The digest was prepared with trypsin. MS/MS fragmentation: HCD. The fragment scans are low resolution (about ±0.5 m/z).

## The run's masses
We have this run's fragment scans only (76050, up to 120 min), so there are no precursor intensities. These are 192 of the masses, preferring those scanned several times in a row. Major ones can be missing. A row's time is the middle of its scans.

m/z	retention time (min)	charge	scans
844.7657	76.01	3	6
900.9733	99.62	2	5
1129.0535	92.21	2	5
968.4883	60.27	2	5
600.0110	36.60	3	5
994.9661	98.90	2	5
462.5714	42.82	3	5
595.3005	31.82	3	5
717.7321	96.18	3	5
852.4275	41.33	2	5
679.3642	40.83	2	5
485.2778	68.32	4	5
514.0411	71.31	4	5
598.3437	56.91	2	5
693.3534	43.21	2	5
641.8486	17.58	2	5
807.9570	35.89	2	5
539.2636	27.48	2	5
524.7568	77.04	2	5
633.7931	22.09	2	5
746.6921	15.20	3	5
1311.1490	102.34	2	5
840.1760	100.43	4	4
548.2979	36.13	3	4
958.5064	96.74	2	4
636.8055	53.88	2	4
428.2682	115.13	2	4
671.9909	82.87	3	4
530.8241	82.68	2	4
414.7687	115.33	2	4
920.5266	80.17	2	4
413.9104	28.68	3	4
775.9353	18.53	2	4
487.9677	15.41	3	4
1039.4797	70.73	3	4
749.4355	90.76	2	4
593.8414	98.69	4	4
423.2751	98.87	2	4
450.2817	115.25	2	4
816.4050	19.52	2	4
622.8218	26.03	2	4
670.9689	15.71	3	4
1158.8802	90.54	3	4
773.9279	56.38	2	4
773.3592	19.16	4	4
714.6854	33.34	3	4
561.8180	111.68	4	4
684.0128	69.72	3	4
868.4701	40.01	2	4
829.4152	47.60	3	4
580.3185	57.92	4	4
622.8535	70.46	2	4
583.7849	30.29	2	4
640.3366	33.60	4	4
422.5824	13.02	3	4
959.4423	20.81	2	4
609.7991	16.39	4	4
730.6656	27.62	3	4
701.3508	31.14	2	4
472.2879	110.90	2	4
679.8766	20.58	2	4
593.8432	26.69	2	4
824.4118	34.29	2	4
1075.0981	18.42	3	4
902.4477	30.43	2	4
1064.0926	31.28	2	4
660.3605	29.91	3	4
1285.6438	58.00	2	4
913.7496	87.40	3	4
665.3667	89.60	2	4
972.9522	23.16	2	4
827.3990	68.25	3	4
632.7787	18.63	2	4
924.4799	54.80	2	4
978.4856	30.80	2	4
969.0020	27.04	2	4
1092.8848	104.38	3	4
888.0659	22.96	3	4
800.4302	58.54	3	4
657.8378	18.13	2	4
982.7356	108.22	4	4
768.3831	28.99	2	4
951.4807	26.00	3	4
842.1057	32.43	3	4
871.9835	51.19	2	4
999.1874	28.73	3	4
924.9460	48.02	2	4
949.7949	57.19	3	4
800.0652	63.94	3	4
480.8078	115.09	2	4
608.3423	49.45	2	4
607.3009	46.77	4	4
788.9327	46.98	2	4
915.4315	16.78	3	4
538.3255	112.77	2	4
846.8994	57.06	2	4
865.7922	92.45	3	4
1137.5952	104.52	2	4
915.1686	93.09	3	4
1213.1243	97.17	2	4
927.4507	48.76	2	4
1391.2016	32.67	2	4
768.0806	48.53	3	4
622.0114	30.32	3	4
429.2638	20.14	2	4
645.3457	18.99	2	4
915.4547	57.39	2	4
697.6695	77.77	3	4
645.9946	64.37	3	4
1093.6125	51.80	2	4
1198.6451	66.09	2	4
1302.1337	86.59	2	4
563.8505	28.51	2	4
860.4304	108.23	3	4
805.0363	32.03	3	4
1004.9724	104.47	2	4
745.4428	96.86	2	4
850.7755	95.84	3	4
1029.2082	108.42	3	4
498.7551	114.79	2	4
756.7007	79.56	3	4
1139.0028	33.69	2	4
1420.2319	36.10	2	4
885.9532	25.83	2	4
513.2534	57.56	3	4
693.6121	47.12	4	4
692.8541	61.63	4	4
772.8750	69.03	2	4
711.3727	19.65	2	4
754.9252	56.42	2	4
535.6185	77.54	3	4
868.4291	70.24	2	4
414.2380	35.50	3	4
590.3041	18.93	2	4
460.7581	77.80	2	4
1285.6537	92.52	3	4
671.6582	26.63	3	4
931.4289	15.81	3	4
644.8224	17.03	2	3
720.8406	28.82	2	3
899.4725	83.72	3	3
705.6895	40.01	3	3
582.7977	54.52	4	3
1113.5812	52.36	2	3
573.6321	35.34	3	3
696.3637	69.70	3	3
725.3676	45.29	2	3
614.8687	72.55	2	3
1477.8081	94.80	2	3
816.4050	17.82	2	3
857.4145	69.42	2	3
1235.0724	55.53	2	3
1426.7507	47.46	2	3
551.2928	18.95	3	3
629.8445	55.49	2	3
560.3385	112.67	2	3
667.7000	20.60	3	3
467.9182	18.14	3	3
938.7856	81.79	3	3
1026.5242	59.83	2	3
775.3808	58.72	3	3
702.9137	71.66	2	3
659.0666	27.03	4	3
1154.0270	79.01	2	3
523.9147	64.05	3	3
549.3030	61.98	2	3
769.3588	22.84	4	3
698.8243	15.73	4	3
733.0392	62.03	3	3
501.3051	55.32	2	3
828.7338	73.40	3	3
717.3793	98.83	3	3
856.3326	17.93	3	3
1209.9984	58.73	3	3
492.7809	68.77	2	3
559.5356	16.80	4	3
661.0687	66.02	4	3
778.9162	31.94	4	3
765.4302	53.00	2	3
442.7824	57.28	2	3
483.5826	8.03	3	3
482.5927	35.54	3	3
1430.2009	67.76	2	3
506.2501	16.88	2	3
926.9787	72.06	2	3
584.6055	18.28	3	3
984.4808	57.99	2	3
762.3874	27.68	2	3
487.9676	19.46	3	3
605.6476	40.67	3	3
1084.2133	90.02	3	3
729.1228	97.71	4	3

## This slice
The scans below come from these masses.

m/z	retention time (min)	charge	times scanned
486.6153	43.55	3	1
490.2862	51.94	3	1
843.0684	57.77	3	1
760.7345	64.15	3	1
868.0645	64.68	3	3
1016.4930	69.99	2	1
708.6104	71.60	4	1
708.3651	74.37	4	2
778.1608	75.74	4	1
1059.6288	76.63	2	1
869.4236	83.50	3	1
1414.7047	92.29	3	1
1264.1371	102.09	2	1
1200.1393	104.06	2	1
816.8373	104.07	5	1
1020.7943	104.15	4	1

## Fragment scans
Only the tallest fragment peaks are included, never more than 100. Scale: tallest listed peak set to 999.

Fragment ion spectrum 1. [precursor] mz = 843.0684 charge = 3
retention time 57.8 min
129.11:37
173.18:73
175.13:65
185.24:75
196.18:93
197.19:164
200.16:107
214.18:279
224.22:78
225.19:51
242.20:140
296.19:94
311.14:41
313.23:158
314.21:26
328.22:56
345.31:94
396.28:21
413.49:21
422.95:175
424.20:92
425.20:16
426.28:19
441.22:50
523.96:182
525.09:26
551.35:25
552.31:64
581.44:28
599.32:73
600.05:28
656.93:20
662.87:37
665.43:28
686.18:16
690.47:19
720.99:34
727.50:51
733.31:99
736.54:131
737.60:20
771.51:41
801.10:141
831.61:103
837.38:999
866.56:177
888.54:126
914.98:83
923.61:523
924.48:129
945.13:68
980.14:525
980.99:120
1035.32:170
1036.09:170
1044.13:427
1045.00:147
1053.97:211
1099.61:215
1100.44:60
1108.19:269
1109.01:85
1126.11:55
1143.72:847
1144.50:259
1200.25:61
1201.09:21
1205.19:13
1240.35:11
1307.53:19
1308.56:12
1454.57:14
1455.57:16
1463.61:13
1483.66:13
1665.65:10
Assignments: no ion series assigned
Top candidate: unidentified

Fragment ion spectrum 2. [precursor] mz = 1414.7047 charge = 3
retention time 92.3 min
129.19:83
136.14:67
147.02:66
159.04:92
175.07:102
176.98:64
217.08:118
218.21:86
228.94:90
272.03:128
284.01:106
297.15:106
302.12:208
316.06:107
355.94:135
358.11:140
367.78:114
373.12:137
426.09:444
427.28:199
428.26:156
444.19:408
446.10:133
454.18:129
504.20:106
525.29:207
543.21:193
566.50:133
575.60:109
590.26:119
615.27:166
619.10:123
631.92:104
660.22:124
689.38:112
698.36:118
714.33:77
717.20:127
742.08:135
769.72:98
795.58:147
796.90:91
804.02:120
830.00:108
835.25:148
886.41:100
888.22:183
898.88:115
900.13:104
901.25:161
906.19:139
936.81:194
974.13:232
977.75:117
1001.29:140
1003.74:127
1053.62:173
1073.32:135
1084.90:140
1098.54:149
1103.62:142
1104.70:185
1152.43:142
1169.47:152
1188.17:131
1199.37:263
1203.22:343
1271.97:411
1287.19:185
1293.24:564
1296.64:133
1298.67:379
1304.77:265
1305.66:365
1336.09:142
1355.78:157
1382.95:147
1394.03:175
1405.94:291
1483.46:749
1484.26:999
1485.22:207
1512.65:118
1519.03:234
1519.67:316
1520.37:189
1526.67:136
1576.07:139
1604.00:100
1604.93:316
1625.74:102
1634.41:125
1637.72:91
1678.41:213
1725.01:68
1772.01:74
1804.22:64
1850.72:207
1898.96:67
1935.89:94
Assignments:
m/z 136.14: immonium Y
m/z 147.02: y1
m/z 284.01: b3-H2O
m/z 302.12: b3
m/z 373.12: b4
m/z 426.09: b5-H2O
m/z 444.19: b5
m/z 446.10: y4
m/z 525.29: b6-H2O
m/z 543.21: b6
m/z 886.41: y15++
m/z 888.22: b9
m/z 1199.37: y20++
m/z 1304.77: b24++
m/z 1483.46: y25++
m/z 1519.67: y26++
m/z 1576.07: y27++
m/z 1772.01: y15
m/z 1850.72: y32++
m/z 1898.96: b34++
m/z 1935.89: y34++
Top candidate: ATEAAVSEEFGLAPFLPDQ[Deamidated]IHFVHSQELLSRYPDLDAK
Est. probability: 70%
Other candidates: something else [30%]

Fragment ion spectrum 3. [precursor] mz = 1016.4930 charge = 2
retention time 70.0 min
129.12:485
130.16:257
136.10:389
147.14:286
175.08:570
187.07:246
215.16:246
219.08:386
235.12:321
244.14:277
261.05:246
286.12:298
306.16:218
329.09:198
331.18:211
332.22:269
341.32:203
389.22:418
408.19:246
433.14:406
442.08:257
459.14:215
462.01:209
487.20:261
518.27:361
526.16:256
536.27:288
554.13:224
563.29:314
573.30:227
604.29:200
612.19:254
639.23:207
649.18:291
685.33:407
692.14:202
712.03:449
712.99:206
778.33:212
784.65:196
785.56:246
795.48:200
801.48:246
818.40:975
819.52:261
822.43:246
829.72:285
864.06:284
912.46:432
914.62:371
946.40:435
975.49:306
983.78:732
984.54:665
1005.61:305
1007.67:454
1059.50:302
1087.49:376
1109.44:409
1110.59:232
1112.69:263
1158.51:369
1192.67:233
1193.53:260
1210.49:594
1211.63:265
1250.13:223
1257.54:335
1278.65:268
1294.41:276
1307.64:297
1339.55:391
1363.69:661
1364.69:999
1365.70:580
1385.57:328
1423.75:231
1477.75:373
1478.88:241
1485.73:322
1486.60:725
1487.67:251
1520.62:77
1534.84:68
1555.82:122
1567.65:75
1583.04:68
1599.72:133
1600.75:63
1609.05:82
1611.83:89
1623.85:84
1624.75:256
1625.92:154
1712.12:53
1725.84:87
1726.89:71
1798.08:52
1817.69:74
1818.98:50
Assignments:
m/z 136.10: immonium Y
m/z 175.08: y1
m/z 187.07: a2
m/z 215.16: b2
m/z 286.12: b3
m/z 433.14: b4
m/z 518.27: a5
m/z 563.29: y5
m/z 818.40: y8
m/z 819.52: y8 13C
m/z 822.43: b7
m/z 946.40: y9
m/z 1007.67: p-H2O++
m/z 1109.44: y10
m/z 1110.59: y10 13C
m/z 1193.53: y11-NH3
m/z 1210.49: y11
m/z 1211.63: y11 13C
m/z 1339.55: y12
m/z 1486.60: y13
m/z 1487.67: y13 13C
m/z 1599.72: y14
m/z 1600.75: y14 13C
m/z 1817.69: y16
Top candidate: TLAM[Oxidation]IFETYQPGTTTGER
Est. probability: 99%
Other candidates: n/a

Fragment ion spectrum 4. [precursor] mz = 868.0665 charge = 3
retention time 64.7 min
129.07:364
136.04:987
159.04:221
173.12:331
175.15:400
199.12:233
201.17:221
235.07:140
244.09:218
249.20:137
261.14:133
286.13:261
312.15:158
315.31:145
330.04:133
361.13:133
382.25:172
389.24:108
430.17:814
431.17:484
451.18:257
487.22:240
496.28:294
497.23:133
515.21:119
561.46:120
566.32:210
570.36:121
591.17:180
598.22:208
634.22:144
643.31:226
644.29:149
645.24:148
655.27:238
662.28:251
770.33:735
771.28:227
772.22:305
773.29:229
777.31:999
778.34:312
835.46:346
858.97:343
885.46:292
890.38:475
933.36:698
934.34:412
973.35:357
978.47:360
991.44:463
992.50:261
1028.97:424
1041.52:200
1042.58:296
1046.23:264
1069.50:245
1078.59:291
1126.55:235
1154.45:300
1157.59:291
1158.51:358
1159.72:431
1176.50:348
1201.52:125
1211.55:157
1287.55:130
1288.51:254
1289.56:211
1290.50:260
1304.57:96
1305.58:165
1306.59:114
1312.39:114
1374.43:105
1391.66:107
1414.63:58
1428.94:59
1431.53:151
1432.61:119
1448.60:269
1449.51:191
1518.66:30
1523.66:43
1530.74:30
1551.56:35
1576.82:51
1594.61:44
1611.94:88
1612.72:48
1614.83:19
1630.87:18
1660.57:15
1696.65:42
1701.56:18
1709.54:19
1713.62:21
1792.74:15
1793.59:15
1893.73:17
Assignments:
m/z 129.07: a1
m/z 136.04: immonium Y
m/z 175.15: y1
m/z 286.13: b2
m/z 389.24: b7++
m/z 451.18: y3
m/z 496.28: b9++
m/z 566.32: y4
m/z 591.17: b5
m/z 662.28: b6
m/z 770.33: y6
m/z 771.28: y6 13C
m/z 777.31: b7
m/z 778.34: b7 13C
m/z 835.46: b15++
m/z 890.38: b8
m/z 933.36: y7
m/z 934.34: y7 13C
m/z 973.35: b9-H2O
m/z 991.44: b9
m/z 992.50: b9 13C
m/z 1126.55: a10
m/z 1154.45: b10
m/z 1176.50: y9
m/z 1211.55: b11
m/z 1290.50: y10
m/z 1391.66: y11
m/z 1431.53: y12-NH3
m/z 1432.61: y12-NH3 13C
m/z 1448.60: y12
m/z 1449.51: y12 13C
m/z 1523.66: b14-NH3
m/z 1594.61: y13-NH3
Top candidate: REAYAADITYGTNNEYGFDYLR
Est. probability: 99%
Other candidates: n/a

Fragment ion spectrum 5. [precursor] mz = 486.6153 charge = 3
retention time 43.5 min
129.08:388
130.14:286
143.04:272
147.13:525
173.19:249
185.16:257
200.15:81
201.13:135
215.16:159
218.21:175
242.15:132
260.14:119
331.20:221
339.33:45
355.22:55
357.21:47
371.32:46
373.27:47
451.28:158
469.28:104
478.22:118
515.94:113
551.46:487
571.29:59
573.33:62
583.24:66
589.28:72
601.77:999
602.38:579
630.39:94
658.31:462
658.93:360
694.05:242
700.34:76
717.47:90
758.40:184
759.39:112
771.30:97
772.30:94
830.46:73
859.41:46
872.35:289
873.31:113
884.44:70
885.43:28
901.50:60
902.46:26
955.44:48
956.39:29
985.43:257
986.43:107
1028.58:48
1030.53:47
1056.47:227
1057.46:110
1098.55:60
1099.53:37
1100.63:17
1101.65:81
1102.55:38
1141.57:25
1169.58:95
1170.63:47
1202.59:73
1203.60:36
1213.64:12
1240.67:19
Assignments:
m/z 129.08: y1-H2O
m/z 143.04: b2
m/z 147.13: y1
m/z 200.15: y2-H2O
m/z 201.13: y2-NH3
m/z 218.21: y2
m/z 331.20: y3
m/z 339.33: b4-H2O
m/z 357.21: b4
m/z 451.28: y8++
m/z 515.94: y9++
m/z 551.46: y10++
m/z 601.77: y11++
m/z 658.31: y12++
m/z 694.05: y13++
m/z 901.50: y8
m/z 902.46: y8 13C
m/z 1030.53: y9
m/z 1101.65: y10
m/z 1102.55: y10 13C
m/z 1202.59: y11
m/z 1203.60: y11 13C
m/z 1240.67: b12
Top candidate: AAITAEVRLSDLAK
Est. probability: 99%
Other candidates: n/a

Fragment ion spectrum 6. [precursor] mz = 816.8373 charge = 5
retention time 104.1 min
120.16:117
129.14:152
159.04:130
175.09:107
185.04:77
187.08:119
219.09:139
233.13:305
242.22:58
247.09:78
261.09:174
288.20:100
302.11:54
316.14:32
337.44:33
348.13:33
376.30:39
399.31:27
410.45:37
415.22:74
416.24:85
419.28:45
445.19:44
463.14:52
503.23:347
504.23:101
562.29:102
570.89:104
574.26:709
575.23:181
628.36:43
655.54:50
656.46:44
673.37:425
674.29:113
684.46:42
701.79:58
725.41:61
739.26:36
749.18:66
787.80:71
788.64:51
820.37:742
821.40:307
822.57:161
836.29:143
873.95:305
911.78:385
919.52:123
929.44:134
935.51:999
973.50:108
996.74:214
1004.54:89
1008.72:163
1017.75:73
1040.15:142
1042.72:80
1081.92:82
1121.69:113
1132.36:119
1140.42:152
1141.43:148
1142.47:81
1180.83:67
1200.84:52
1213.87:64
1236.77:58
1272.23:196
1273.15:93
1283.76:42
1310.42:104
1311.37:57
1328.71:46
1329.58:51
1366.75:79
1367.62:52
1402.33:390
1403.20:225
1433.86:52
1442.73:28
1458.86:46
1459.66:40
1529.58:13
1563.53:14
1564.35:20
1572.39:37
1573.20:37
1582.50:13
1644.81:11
Assignments:
m/z 175.09: y1
m/z 233.13: a2
m/z 261.09: b2
m/z 288.20: y2
m/z 348.13: b3
m/z 416.24: y3
m/z 445.19: b4-H2O
m/z 463.14: b4
m/z 503.23: y4
m/z 504.23: y4 13C
m/z 562.29: b5
m/z 574.26: y5
m/z 575.23: y5 13C
m/z 673.37: y6
m/z 674.29: y6 13C
m/z 725.41: b6
m/z 820.37: y7
m/z 821.40: y7 13C
m/z 836.29: b22+++
m/z 873.95: b23+++
m/z 911.78: b24+++
m/z 919.52: y8
m/z 935.51: b25+++
m/z 996.74: b27+++
m/z 1132.36: b20++
m/z 1310.42: b23++
m/z 1366.75: b24++
m/z 1402.33: b25++
m/z 1458.86: b26++
Top candidate: FLSDVYPDGFKGHTLTLSERNQLLAIASSVFVASQLR
Est. probability: 99%
Other candidates: n/a

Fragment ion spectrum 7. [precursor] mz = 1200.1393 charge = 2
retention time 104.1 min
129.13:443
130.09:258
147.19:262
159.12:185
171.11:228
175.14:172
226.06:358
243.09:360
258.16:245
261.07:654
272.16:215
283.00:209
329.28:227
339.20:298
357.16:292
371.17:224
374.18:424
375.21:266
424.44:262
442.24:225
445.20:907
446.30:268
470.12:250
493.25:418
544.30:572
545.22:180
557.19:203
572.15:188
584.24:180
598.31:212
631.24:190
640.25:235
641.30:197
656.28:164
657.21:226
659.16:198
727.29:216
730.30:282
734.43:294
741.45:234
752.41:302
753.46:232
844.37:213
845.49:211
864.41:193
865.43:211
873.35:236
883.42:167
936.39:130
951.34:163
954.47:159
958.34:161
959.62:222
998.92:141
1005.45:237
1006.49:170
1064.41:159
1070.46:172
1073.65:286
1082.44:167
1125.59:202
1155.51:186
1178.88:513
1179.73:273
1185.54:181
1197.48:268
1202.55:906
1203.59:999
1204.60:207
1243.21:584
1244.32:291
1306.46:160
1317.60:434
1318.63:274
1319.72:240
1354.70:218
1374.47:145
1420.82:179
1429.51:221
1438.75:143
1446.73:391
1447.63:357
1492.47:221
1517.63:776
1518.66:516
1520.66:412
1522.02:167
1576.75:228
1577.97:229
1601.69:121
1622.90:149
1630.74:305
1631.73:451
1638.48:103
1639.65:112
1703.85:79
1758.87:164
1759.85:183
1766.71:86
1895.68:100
Assignments: no ion series assigned
Top candidate: not identified

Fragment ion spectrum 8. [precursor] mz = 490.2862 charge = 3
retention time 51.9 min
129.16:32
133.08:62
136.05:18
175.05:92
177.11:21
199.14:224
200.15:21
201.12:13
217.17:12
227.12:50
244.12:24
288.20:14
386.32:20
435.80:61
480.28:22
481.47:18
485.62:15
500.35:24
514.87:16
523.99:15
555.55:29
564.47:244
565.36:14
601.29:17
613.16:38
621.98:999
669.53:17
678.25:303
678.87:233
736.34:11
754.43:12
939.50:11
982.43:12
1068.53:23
Assignments:
m/z 175.05: y1
m/z 199.14: a2
m/z 227.12: b2
m/z 386.32: y6++
m/z 435.80: y7++
m/z 500.35: y8++
m/z 564.47: y9++
m/z 621.98: y10++
m/z 678.25: y11++
m/z 939.50: b8
Top candidate: IIDQEVK[Acetyl]ALIER
Est. probability: 35%
Other candidates: something else [65%]

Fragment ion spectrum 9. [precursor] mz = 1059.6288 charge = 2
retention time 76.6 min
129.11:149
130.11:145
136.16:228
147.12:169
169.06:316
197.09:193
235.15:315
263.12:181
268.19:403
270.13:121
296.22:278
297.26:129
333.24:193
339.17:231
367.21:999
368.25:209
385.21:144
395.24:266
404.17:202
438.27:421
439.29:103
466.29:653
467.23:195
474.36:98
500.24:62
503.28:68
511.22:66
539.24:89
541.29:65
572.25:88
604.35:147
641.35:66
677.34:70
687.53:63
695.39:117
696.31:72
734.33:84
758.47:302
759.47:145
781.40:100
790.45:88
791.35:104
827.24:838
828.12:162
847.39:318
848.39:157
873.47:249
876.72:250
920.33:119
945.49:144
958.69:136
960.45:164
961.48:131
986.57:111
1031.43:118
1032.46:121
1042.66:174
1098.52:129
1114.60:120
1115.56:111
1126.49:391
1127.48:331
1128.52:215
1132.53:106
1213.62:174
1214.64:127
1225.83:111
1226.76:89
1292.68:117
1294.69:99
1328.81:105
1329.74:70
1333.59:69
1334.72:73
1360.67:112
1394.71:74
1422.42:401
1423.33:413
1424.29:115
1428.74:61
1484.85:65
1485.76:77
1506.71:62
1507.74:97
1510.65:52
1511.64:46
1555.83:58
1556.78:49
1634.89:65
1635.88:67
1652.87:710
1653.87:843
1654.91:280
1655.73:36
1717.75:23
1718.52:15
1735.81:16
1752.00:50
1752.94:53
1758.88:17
Assignments:
m/z 129.11: y1-H2O
m/z 147.12: y1
m/z 169.06: b2
m/z 268.19: b3
m/z 339.17: a4
m/z 367.21: b4
m/z 368.25: b4 13C
m/z 438.27: a5
m/z 466.29: b5
m/z 467.23: b5 13C
m/z 474.36: y4
m/z 758.47: y7
m/z 759.47: y7 13C
m/z 790.45: b9
m/z 827.24: y16++
m/z 873.47: y8
m/z 876.72: y17++
m/z 986.57: y9
m/z 1114.60: y10 or b12-H2O
m/z 1132.53: b12
m/z 1213.62: y11
m/z 1214.64: y11 13C
m/z 1328.81: y12
m/z 1329.74: y12 13C
m/z 1360.67: b14
m/z 1484.85: y14
m/z 1555.83: y15
m/z 1556.78: y15 13C
m/z 1634.89: y16-H2O
m/z 1652.87: y16
m/z 1653.87: y16 13C
m/z 1752.00: y17
m/z 1752.94: y17 13C
Top candidate: APVVVPAGVDVKIN[Deamidated]GQVITIK
Est. probability: 95%
Other candidates: n/a

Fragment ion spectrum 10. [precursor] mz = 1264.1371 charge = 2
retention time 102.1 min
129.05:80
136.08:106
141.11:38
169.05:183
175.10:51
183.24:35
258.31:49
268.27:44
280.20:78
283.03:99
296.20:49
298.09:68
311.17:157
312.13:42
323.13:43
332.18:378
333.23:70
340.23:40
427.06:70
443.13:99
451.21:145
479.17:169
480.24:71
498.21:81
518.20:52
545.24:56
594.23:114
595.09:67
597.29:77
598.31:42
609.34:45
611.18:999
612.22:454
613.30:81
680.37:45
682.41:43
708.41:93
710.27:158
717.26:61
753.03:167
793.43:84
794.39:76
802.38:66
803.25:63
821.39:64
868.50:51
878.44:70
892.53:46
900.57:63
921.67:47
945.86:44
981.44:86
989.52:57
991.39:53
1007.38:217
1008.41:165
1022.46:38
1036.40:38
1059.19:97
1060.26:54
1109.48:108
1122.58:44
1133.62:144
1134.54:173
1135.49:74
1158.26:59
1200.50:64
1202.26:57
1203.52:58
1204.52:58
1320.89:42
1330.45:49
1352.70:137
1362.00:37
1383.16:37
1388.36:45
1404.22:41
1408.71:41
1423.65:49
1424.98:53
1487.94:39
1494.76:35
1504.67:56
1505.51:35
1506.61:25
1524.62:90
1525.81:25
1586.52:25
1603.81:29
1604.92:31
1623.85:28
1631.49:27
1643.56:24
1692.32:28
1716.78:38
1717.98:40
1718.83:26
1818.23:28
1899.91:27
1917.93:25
Assignments:
m/z 136.08: immonium Y
m/z 280.20: y2
m/z 283.03: b3-H2O
m/z 443.13: y3
m/z 545.24: b5
m/z 594.23: y5-NH3
m/z 611.18: y5
m/z 612.22: y5 13C
m/z 680.37: a6
m/z 708.41: b6 or b13-H2O++
m/z 710.27: y6
m/z 753.03: b14++
m/z 793.43: a7 or b15-H2O++
m/z 821.39: b7
m/z 878.44: b8
m/z 989.52: b9-H2O
m/z 1007.38: b9
m/z 1008.41: b9 13C
m/z 1203.52: b11
m/z 1423.65: y13
m/z 1504.67: b14
m/z 1505.51: b14 13C
m/z 1603.81: b15
m/z 1604.92: b15 13C
m/z 1716.78: b16
m/z 1899.91: b18-NH3
Top candidate: KTAEDYLGEPVTEAVITVPAYFN
Est. probability: 99%
Other candidates: n/a

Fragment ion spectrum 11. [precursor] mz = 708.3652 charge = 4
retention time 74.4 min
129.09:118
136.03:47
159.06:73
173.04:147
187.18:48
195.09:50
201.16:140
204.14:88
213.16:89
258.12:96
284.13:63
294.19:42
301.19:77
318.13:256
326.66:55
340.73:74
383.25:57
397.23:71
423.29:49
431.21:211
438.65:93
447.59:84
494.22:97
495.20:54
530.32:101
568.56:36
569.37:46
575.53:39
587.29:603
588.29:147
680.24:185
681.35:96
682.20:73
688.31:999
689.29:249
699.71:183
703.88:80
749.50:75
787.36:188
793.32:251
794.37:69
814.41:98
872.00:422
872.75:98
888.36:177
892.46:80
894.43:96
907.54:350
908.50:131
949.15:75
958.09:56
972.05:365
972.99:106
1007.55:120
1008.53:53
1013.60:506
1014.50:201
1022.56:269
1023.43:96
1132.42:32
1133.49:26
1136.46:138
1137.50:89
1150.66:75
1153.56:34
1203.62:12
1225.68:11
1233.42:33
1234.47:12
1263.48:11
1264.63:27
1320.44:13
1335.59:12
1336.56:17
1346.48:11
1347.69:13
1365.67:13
Assignments:
m/z 129.09: a1 or y1-H2O
m/z 136.03: immonium Y
m/z 159.06: immonium W
m/z 204.14: y2
m/z 318.13: y3
m/z 340.73: b5++
m/z 397.23: b6++
m/z 423.29: b3
m/z 431.21: y4
m/z 447.59: b7++
m/z 494.22: b4
m/z 530.32: y5
m/z 587.29: y6
m/z 588.29: y6 13C
m/z 680.24: b5
m/z 681.35: b5 13C
m/z 688.31: y7
m/z 689.29: y7 13C
m/z 703.88: p-H2O++++
m/z 787.36: y8
m/z 793.32: b6
m/z 794.37: b6 13C
m/z 814.41: b13++
m/z 872.00: b14++
m/z 888.36: y9
m/z 894.43: b7
m/z 907.54: b15++
m/z 972.05: b16++
m/z 1007.55: b8
m/z 1008.53: b8 13C
m/z 1013.60: b17-H2O++
m/z 1022.56: b17++
m/z 1136.46: b9
m/z 1137.50: b9 13C
m/z 1203.62: y12
m/z 1264.63: b10
m/z 1335.59: b11
Top candidate: RHEAWITLEKAYEDAETVTGVINGK
Est. probability: 99%
Other candidates: n/a

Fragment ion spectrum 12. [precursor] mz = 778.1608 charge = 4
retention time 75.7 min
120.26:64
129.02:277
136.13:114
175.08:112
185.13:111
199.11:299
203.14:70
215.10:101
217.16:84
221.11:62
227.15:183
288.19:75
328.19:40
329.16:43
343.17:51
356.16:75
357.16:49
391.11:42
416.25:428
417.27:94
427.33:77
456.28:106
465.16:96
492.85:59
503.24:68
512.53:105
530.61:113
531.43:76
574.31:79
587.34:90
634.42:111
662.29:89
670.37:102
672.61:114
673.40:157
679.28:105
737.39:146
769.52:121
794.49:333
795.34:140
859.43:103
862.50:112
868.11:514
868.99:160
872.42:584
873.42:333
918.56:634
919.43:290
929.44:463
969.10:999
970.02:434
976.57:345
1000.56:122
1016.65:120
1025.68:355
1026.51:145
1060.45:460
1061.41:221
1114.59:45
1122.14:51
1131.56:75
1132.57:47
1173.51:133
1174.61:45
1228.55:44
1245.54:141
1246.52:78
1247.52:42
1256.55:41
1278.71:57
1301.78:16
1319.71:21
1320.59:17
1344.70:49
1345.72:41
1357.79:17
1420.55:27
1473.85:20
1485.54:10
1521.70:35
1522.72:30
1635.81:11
Assignments:
m/z 129.02: y1-H2O
m/z 199.11: a2
m/z 227.15: b2
m/z 328.19: a3
m/z 356.16: b3
m/z 416.25: y3
m/z 417.27: y3 13C
m/z 427.33: b4
m/z 465.16: b9++
m/z 587.34: b11++
m/z 662.29: y5
m/z 670.37: b6
m/z 679.28: b13-H2O++
m/z 737.39: y12++
m/z 794.49: y13++
m/z 859.43: y14-NH3++ or y14-H2O++
m/z 868.11: y14++
m/z 872.42: y7
m/z 873.42: y7 13C
m/z 918.56: y15++
m/z 929.44: b9
m/z 969.10: y16++
m/z 1000.56: y8
m/z 1016.65: y17-H2O++
m/z 1025.68: y17++
m/z 1060.45: b10
m/z 1061.41: b10 13C
m/z 1114.59: y9-NH3
m/z 1131.56: y9
m/z 1132.57: y9 13C
m/z 1173.51: b11
m/z 1174.61: b11 13C
m/z 1228.55: y10-NH3
m/z 1245.54: y10
m/z 1246.52: y10 13C
m/z 1256.55: b12-H2O
m/z 1344.70: y11
m/z 1345.72: y11 13C
Top candidate: LLEAKN[Deamidated]STAMLTTFNEVNMKPIMDLRK
Est. probability: 98%
Other candidates: n/a

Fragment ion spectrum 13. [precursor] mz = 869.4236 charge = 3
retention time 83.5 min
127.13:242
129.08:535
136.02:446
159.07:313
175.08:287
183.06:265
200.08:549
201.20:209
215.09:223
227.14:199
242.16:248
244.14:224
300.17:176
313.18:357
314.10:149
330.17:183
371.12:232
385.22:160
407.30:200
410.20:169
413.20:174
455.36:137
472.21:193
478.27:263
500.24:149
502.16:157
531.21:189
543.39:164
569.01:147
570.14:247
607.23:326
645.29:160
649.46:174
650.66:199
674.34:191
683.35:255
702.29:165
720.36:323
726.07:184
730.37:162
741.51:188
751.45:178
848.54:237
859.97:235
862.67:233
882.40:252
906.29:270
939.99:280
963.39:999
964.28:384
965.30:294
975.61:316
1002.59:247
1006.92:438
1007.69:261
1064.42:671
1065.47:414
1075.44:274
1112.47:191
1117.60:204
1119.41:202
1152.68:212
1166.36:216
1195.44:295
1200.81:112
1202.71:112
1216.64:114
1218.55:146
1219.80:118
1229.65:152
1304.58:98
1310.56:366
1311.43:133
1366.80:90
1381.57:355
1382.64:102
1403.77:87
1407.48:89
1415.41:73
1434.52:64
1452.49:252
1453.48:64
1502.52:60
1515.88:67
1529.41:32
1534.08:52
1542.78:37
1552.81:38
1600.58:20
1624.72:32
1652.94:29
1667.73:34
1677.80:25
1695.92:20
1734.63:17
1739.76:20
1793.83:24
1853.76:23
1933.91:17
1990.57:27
Assignments:
m/z 175.08: y1
m/z 183.06: b2-NH3
m/z 200.08: b2
m/z 313.18: b3
m/z 407.30: y3
m/z 413.20: a4
m/z 478.27: y4
m/z 607.23: y5
m/z 683.35: b6
m/z 702.29: y6-H2O
m/z 720.36: y6
m/z 882.40: b8
m/z 906.29: y8
m/z 963.39: y9
m/z 964.28: y9 13C
m/z 1064.42: y10
m/z 1065.47: y10 13C
m/z 1166.36: b22++
m/z 1195.44: y11
m/z 1216.64: b23++
m/z 1310.56: y12
m/z 1311.43: y12 13C
m/z 1381.57: y13
m/z 1382.64: y13 13C
m/z 1434.52: y14-H2O
m/z 1452.49: y14
m/z 1453.48: y14 13C
m/z 1542.78: b14
Top candidate: AQLQEIAQTK[Carbamyl]AADMTGADIEAMTR
Est. probability: 90%
Other candidates: n/a

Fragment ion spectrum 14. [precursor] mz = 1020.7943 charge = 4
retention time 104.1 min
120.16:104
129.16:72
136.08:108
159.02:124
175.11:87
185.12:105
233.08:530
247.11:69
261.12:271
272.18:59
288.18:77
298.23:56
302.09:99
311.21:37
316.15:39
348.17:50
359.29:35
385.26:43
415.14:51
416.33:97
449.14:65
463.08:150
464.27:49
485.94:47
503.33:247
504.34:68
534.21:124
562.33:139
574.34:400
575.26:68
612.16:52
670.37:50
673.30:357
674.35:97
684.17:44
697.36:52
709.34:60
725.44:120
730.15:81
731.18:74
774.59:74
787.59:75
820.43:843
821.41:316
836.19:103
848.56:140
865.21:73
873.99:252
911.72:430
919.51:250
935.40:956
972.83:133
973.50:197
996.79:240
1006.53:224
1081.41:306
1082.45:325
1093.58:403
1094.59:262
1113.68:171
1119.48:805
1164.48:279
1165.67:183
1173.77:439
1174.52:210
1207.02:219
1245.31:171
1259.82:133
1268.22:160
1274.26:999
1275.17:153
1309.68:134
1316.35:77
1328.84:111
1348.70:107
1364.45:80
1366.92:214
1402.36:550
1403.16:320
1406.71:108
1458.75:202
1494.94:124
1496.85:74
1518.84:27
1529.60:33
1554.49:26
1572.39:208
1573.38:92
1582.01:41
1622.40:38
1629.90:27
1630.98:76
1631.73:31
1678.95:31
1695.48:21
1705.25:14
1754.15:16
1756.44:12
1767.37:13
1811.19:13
The same neutral mass as scan 6, at another charge and at about the same time. Recurring here: that scan's y1, y2, y3, y4, y5, y6, y7 and y8.
Assignments:
m/z 136.08: immonium Y
m/z 175.11: y1
m/z 233.08: a2
m/z 261.12: b2
m/z 288.18: y2
m/z 348.17: b3
m/z 416.33: y3
m/z 463.08: b4
m/z 464.27: b4 13C
m/z 503.33: y4
m/z 504.34: y4 13C
m/z 534.21: a5
m/z 562.33: b5
m/z 574.34: y5
m/z 575.26: y5 13C
m/z 673.30: y6
m/z 674.35: y6 13C
m/z 697.36: a6
m/z 725.44: b6
m/z 820.43: y7
m/z 821.41: y7 13C
m/z 836.19: b22+++
m/z 873.99: b23+++
m/z 911.72: b24+++
m/z 919.51: y8
m/z 935.40: b25+++
m/z 972.83: b26+++
m/z 996.79: b27+++
m/z 1006.53: y9
m/z 1093.58: y10
m/z 1094.59: y10 13C
m/z 1119.48: y31+++
m/z 1164.48: y11
m/z 1165.67: y11 13C
m/z 1173.77: y32+++
m/z 1207.02: y33+++
m/z 1245.31: y34+++ or b22-NH3++
m/z 1274.26: y35+++
m/z 1348.70: y13
m/z 1366.92: b24++
m/z 1402.36: b25++
m/z 1406.71: y26++
m/z 1458.75: b26++
m/z 1572.39: y29++ or b29-H2O++
m/z 1629.90: y30++
m/z 1630.98: b30++
m/z 1695.48: b31-H2O++
Top candidate: FLSDVYPDGFKGHTLTLSERNQLLAIASSVFVASQLR
Est. probability: 99%
Other candidates: n/a

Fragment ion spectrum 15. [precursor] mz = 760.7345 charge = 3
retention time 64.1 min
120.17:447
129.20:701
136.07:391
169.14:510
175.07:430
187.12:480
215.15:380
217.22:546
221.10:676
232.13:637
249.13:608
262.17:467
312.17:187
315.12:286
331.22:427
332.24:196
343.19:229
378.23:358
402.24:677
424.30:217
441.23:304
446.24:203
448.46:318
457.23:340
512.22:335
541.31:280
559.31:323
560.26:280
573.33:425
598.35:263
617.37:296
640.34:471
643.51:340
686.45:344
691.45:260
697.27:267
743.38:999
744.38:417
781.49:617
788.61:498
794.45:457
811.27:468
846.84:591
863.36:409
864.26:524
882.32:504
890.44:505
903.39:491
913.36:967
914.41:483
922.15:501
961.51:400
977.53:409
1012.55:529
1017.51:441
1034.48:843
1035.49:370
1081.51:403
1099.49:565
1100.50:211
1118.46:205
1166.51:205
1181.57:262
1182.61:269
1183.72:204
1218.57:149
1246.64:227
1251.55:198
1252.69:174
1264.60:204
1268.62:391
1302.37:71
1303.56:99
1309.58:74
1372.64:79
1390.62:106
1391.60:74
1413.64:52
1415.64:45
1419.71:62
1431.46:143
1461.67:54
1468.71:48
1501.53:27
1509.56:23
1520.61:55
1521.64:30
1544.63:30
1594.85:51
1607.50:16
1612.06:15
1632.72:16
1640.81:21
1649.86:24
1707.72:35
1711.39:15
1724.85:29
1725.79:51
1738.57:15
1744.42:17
Assignments:
m/z 120.17: immonium F
m/z 136.07: b2++
m/z 175.07: y1
m/z 221.10: b4++
m/z 232.13: y2
m/z 331.22: y3
m/z 402.24: y4
m/z 441.23: b4
m/z 446.24: y8++
m/z 512.22: b5
m/z 541.31: b11-H2O++
m/z 573.33: y5
m/z 640.34: b6
m/z 686.45: y6
m/z 697.27: b7
m/z 743.38: y7
m/z 744.38: y7 13C
m/z 890.44: y8
m/z 913.36: b9
m/z 914.41: b9 13C
m/z 977.53: y9
m/z 1012.55: b10
m/z 1034.48: y10
m/z 1035.49: y10 13C
m/z 1099.49: b11
m/z 1100.50: b11 13C
m/z 1181.57: y11
m/z 1218.57: a12
m/z 1246.64: b12
m/z 1251.55: y12-NH3
m/z 1252.69: y12-NH3 13C
m/z 1268.62: y12
m/z 1303.56: b13
m/z 1372.64: b14-H2O
m/z 1390.62: b14
m/z 1391.60: b14 13C
m/z 1520.61: b15-NH3
m/z 1521.64: b15-NH3 13C
m/z 1594.85: b16
m/z 1640.81: y16
m/z 1707.72: b17
Top candidate: NRGLAQGTDVSFGSFGLK[Carbamyl]AVGR
Est. probability: 90%
Other candidates: n/a

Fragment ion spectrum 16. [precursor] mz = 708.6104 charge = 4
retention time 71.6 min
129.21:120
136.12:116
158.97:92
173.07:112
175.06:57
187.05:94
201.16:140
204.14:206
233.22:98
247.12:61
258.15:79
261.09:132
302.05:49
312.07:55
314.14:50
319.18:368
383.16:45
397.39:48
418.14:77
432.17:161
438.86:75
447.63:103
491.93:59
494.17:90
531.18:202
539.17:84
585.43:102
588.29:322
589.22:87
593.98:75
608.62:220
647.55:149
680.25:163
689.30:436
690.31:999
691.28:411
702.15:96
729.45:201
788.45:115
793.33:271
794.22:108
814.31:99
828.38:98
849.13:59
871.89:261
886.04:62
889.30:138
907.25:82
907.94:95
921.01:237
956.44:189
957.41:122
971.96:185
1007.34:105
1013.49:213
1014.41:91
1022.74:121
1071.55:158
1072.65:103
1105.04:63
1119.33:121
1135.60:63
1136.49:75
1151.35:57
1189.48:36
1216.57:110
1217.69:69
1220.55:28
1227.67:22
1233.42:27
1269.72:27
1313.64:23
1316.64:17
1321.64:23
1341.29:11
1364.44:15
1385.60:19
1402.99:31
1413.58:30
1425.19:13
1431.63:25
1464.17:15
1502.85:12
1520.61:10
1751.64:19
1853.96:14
Against scan 11, the neutral mass is about 0.98 Da heavier. Recurring here: scan 11's b8, b9, b13++, b14++, b15++, b16++, b17++ and y2.
Assignments:
m/z 136.12: immonium Y
m/z 158.97: immonium W
m/z 187.05: y2-NH3
m/z 204.14: y2
m/z 302.05: y3-NH3
m/z 319.18: y3
m/z 397.39: b6++
m/z 432.17: y4
m/z 447.63: b7++
m/z 494.17: b4
m/z 531.18: y5
m/z 588.29: y6
m/z 589.22: y6 13C
m/z 680.25: b5
m/z 689.30: y7
m/z 788.45: y8
m/z 793.33: b6
m/z 794.22: b6 13C
m/z 814.31: b13++
m/z 871.89: b14++
m/z 889.30: y9
m/z 907.94: b15++
m/z 971.96: b16++
m/z 1007.34: b8
m/z 1013.49: b17-H2O++
m/z 1022.74: b17++
m/z 1071.55: y11-H2O
m/z 1072.65: y11-H2O 13C
m/z 1136.49: b9
m/z 1269.72: y23++
Top candidate: RHEAWITLEKAYEDAETVTGVIN[Deamidated]GK
Est. probability: 99%
Other candidates: n/a

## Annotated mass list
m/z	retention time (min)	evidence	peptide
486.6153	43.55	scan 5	AAITAEVRLSDLAK
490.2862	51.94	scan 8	IIDQEVK[Acetyl]ALIER (only a guess)
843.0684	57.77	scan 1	unassigned
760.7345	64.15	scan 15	NRGLAQGTDVSFGSFGLK[Carbamyl]AVGR
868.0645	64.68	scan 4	REAYAADITYGTNNEYGFDYLR
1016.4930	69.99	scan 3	TLAM[Oxidation]IFETYQPGTTTGER
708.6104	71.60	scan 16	RHEAWITLEKAYEDAETVTGVIN[Deamidated]GK
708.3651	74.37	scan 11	RHEAWITLEKAYEDAETVTGVINGK
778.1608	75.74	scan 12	LLEAKN[Deamidated]STAMLTTFNEVNMKPIMDLRK
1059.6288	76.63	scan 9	APVVVPAGVDVKIN[Deamidated]GQVITIK
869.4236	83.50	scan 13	AQLQEIAQTK[Carbamyl]AADMTGADIEAMTR
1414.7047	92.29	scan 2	ATEAAVSEEFGLAPFLPDQ[Deamidated]IHFVHSQELLSRYPDLDAK (uncertain)
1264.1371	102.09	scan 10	KTAEDYLGEPVTEAVITVPAYFN
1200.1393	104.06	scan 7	unassigned
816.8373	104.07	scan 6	FLSDVYPDGFKGHTLTLSERNQLLAIASSVFVASQLR
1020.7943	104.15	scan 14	FLSDVYPDGFKGHTLTLSERNQLLAIASSVFVASQLR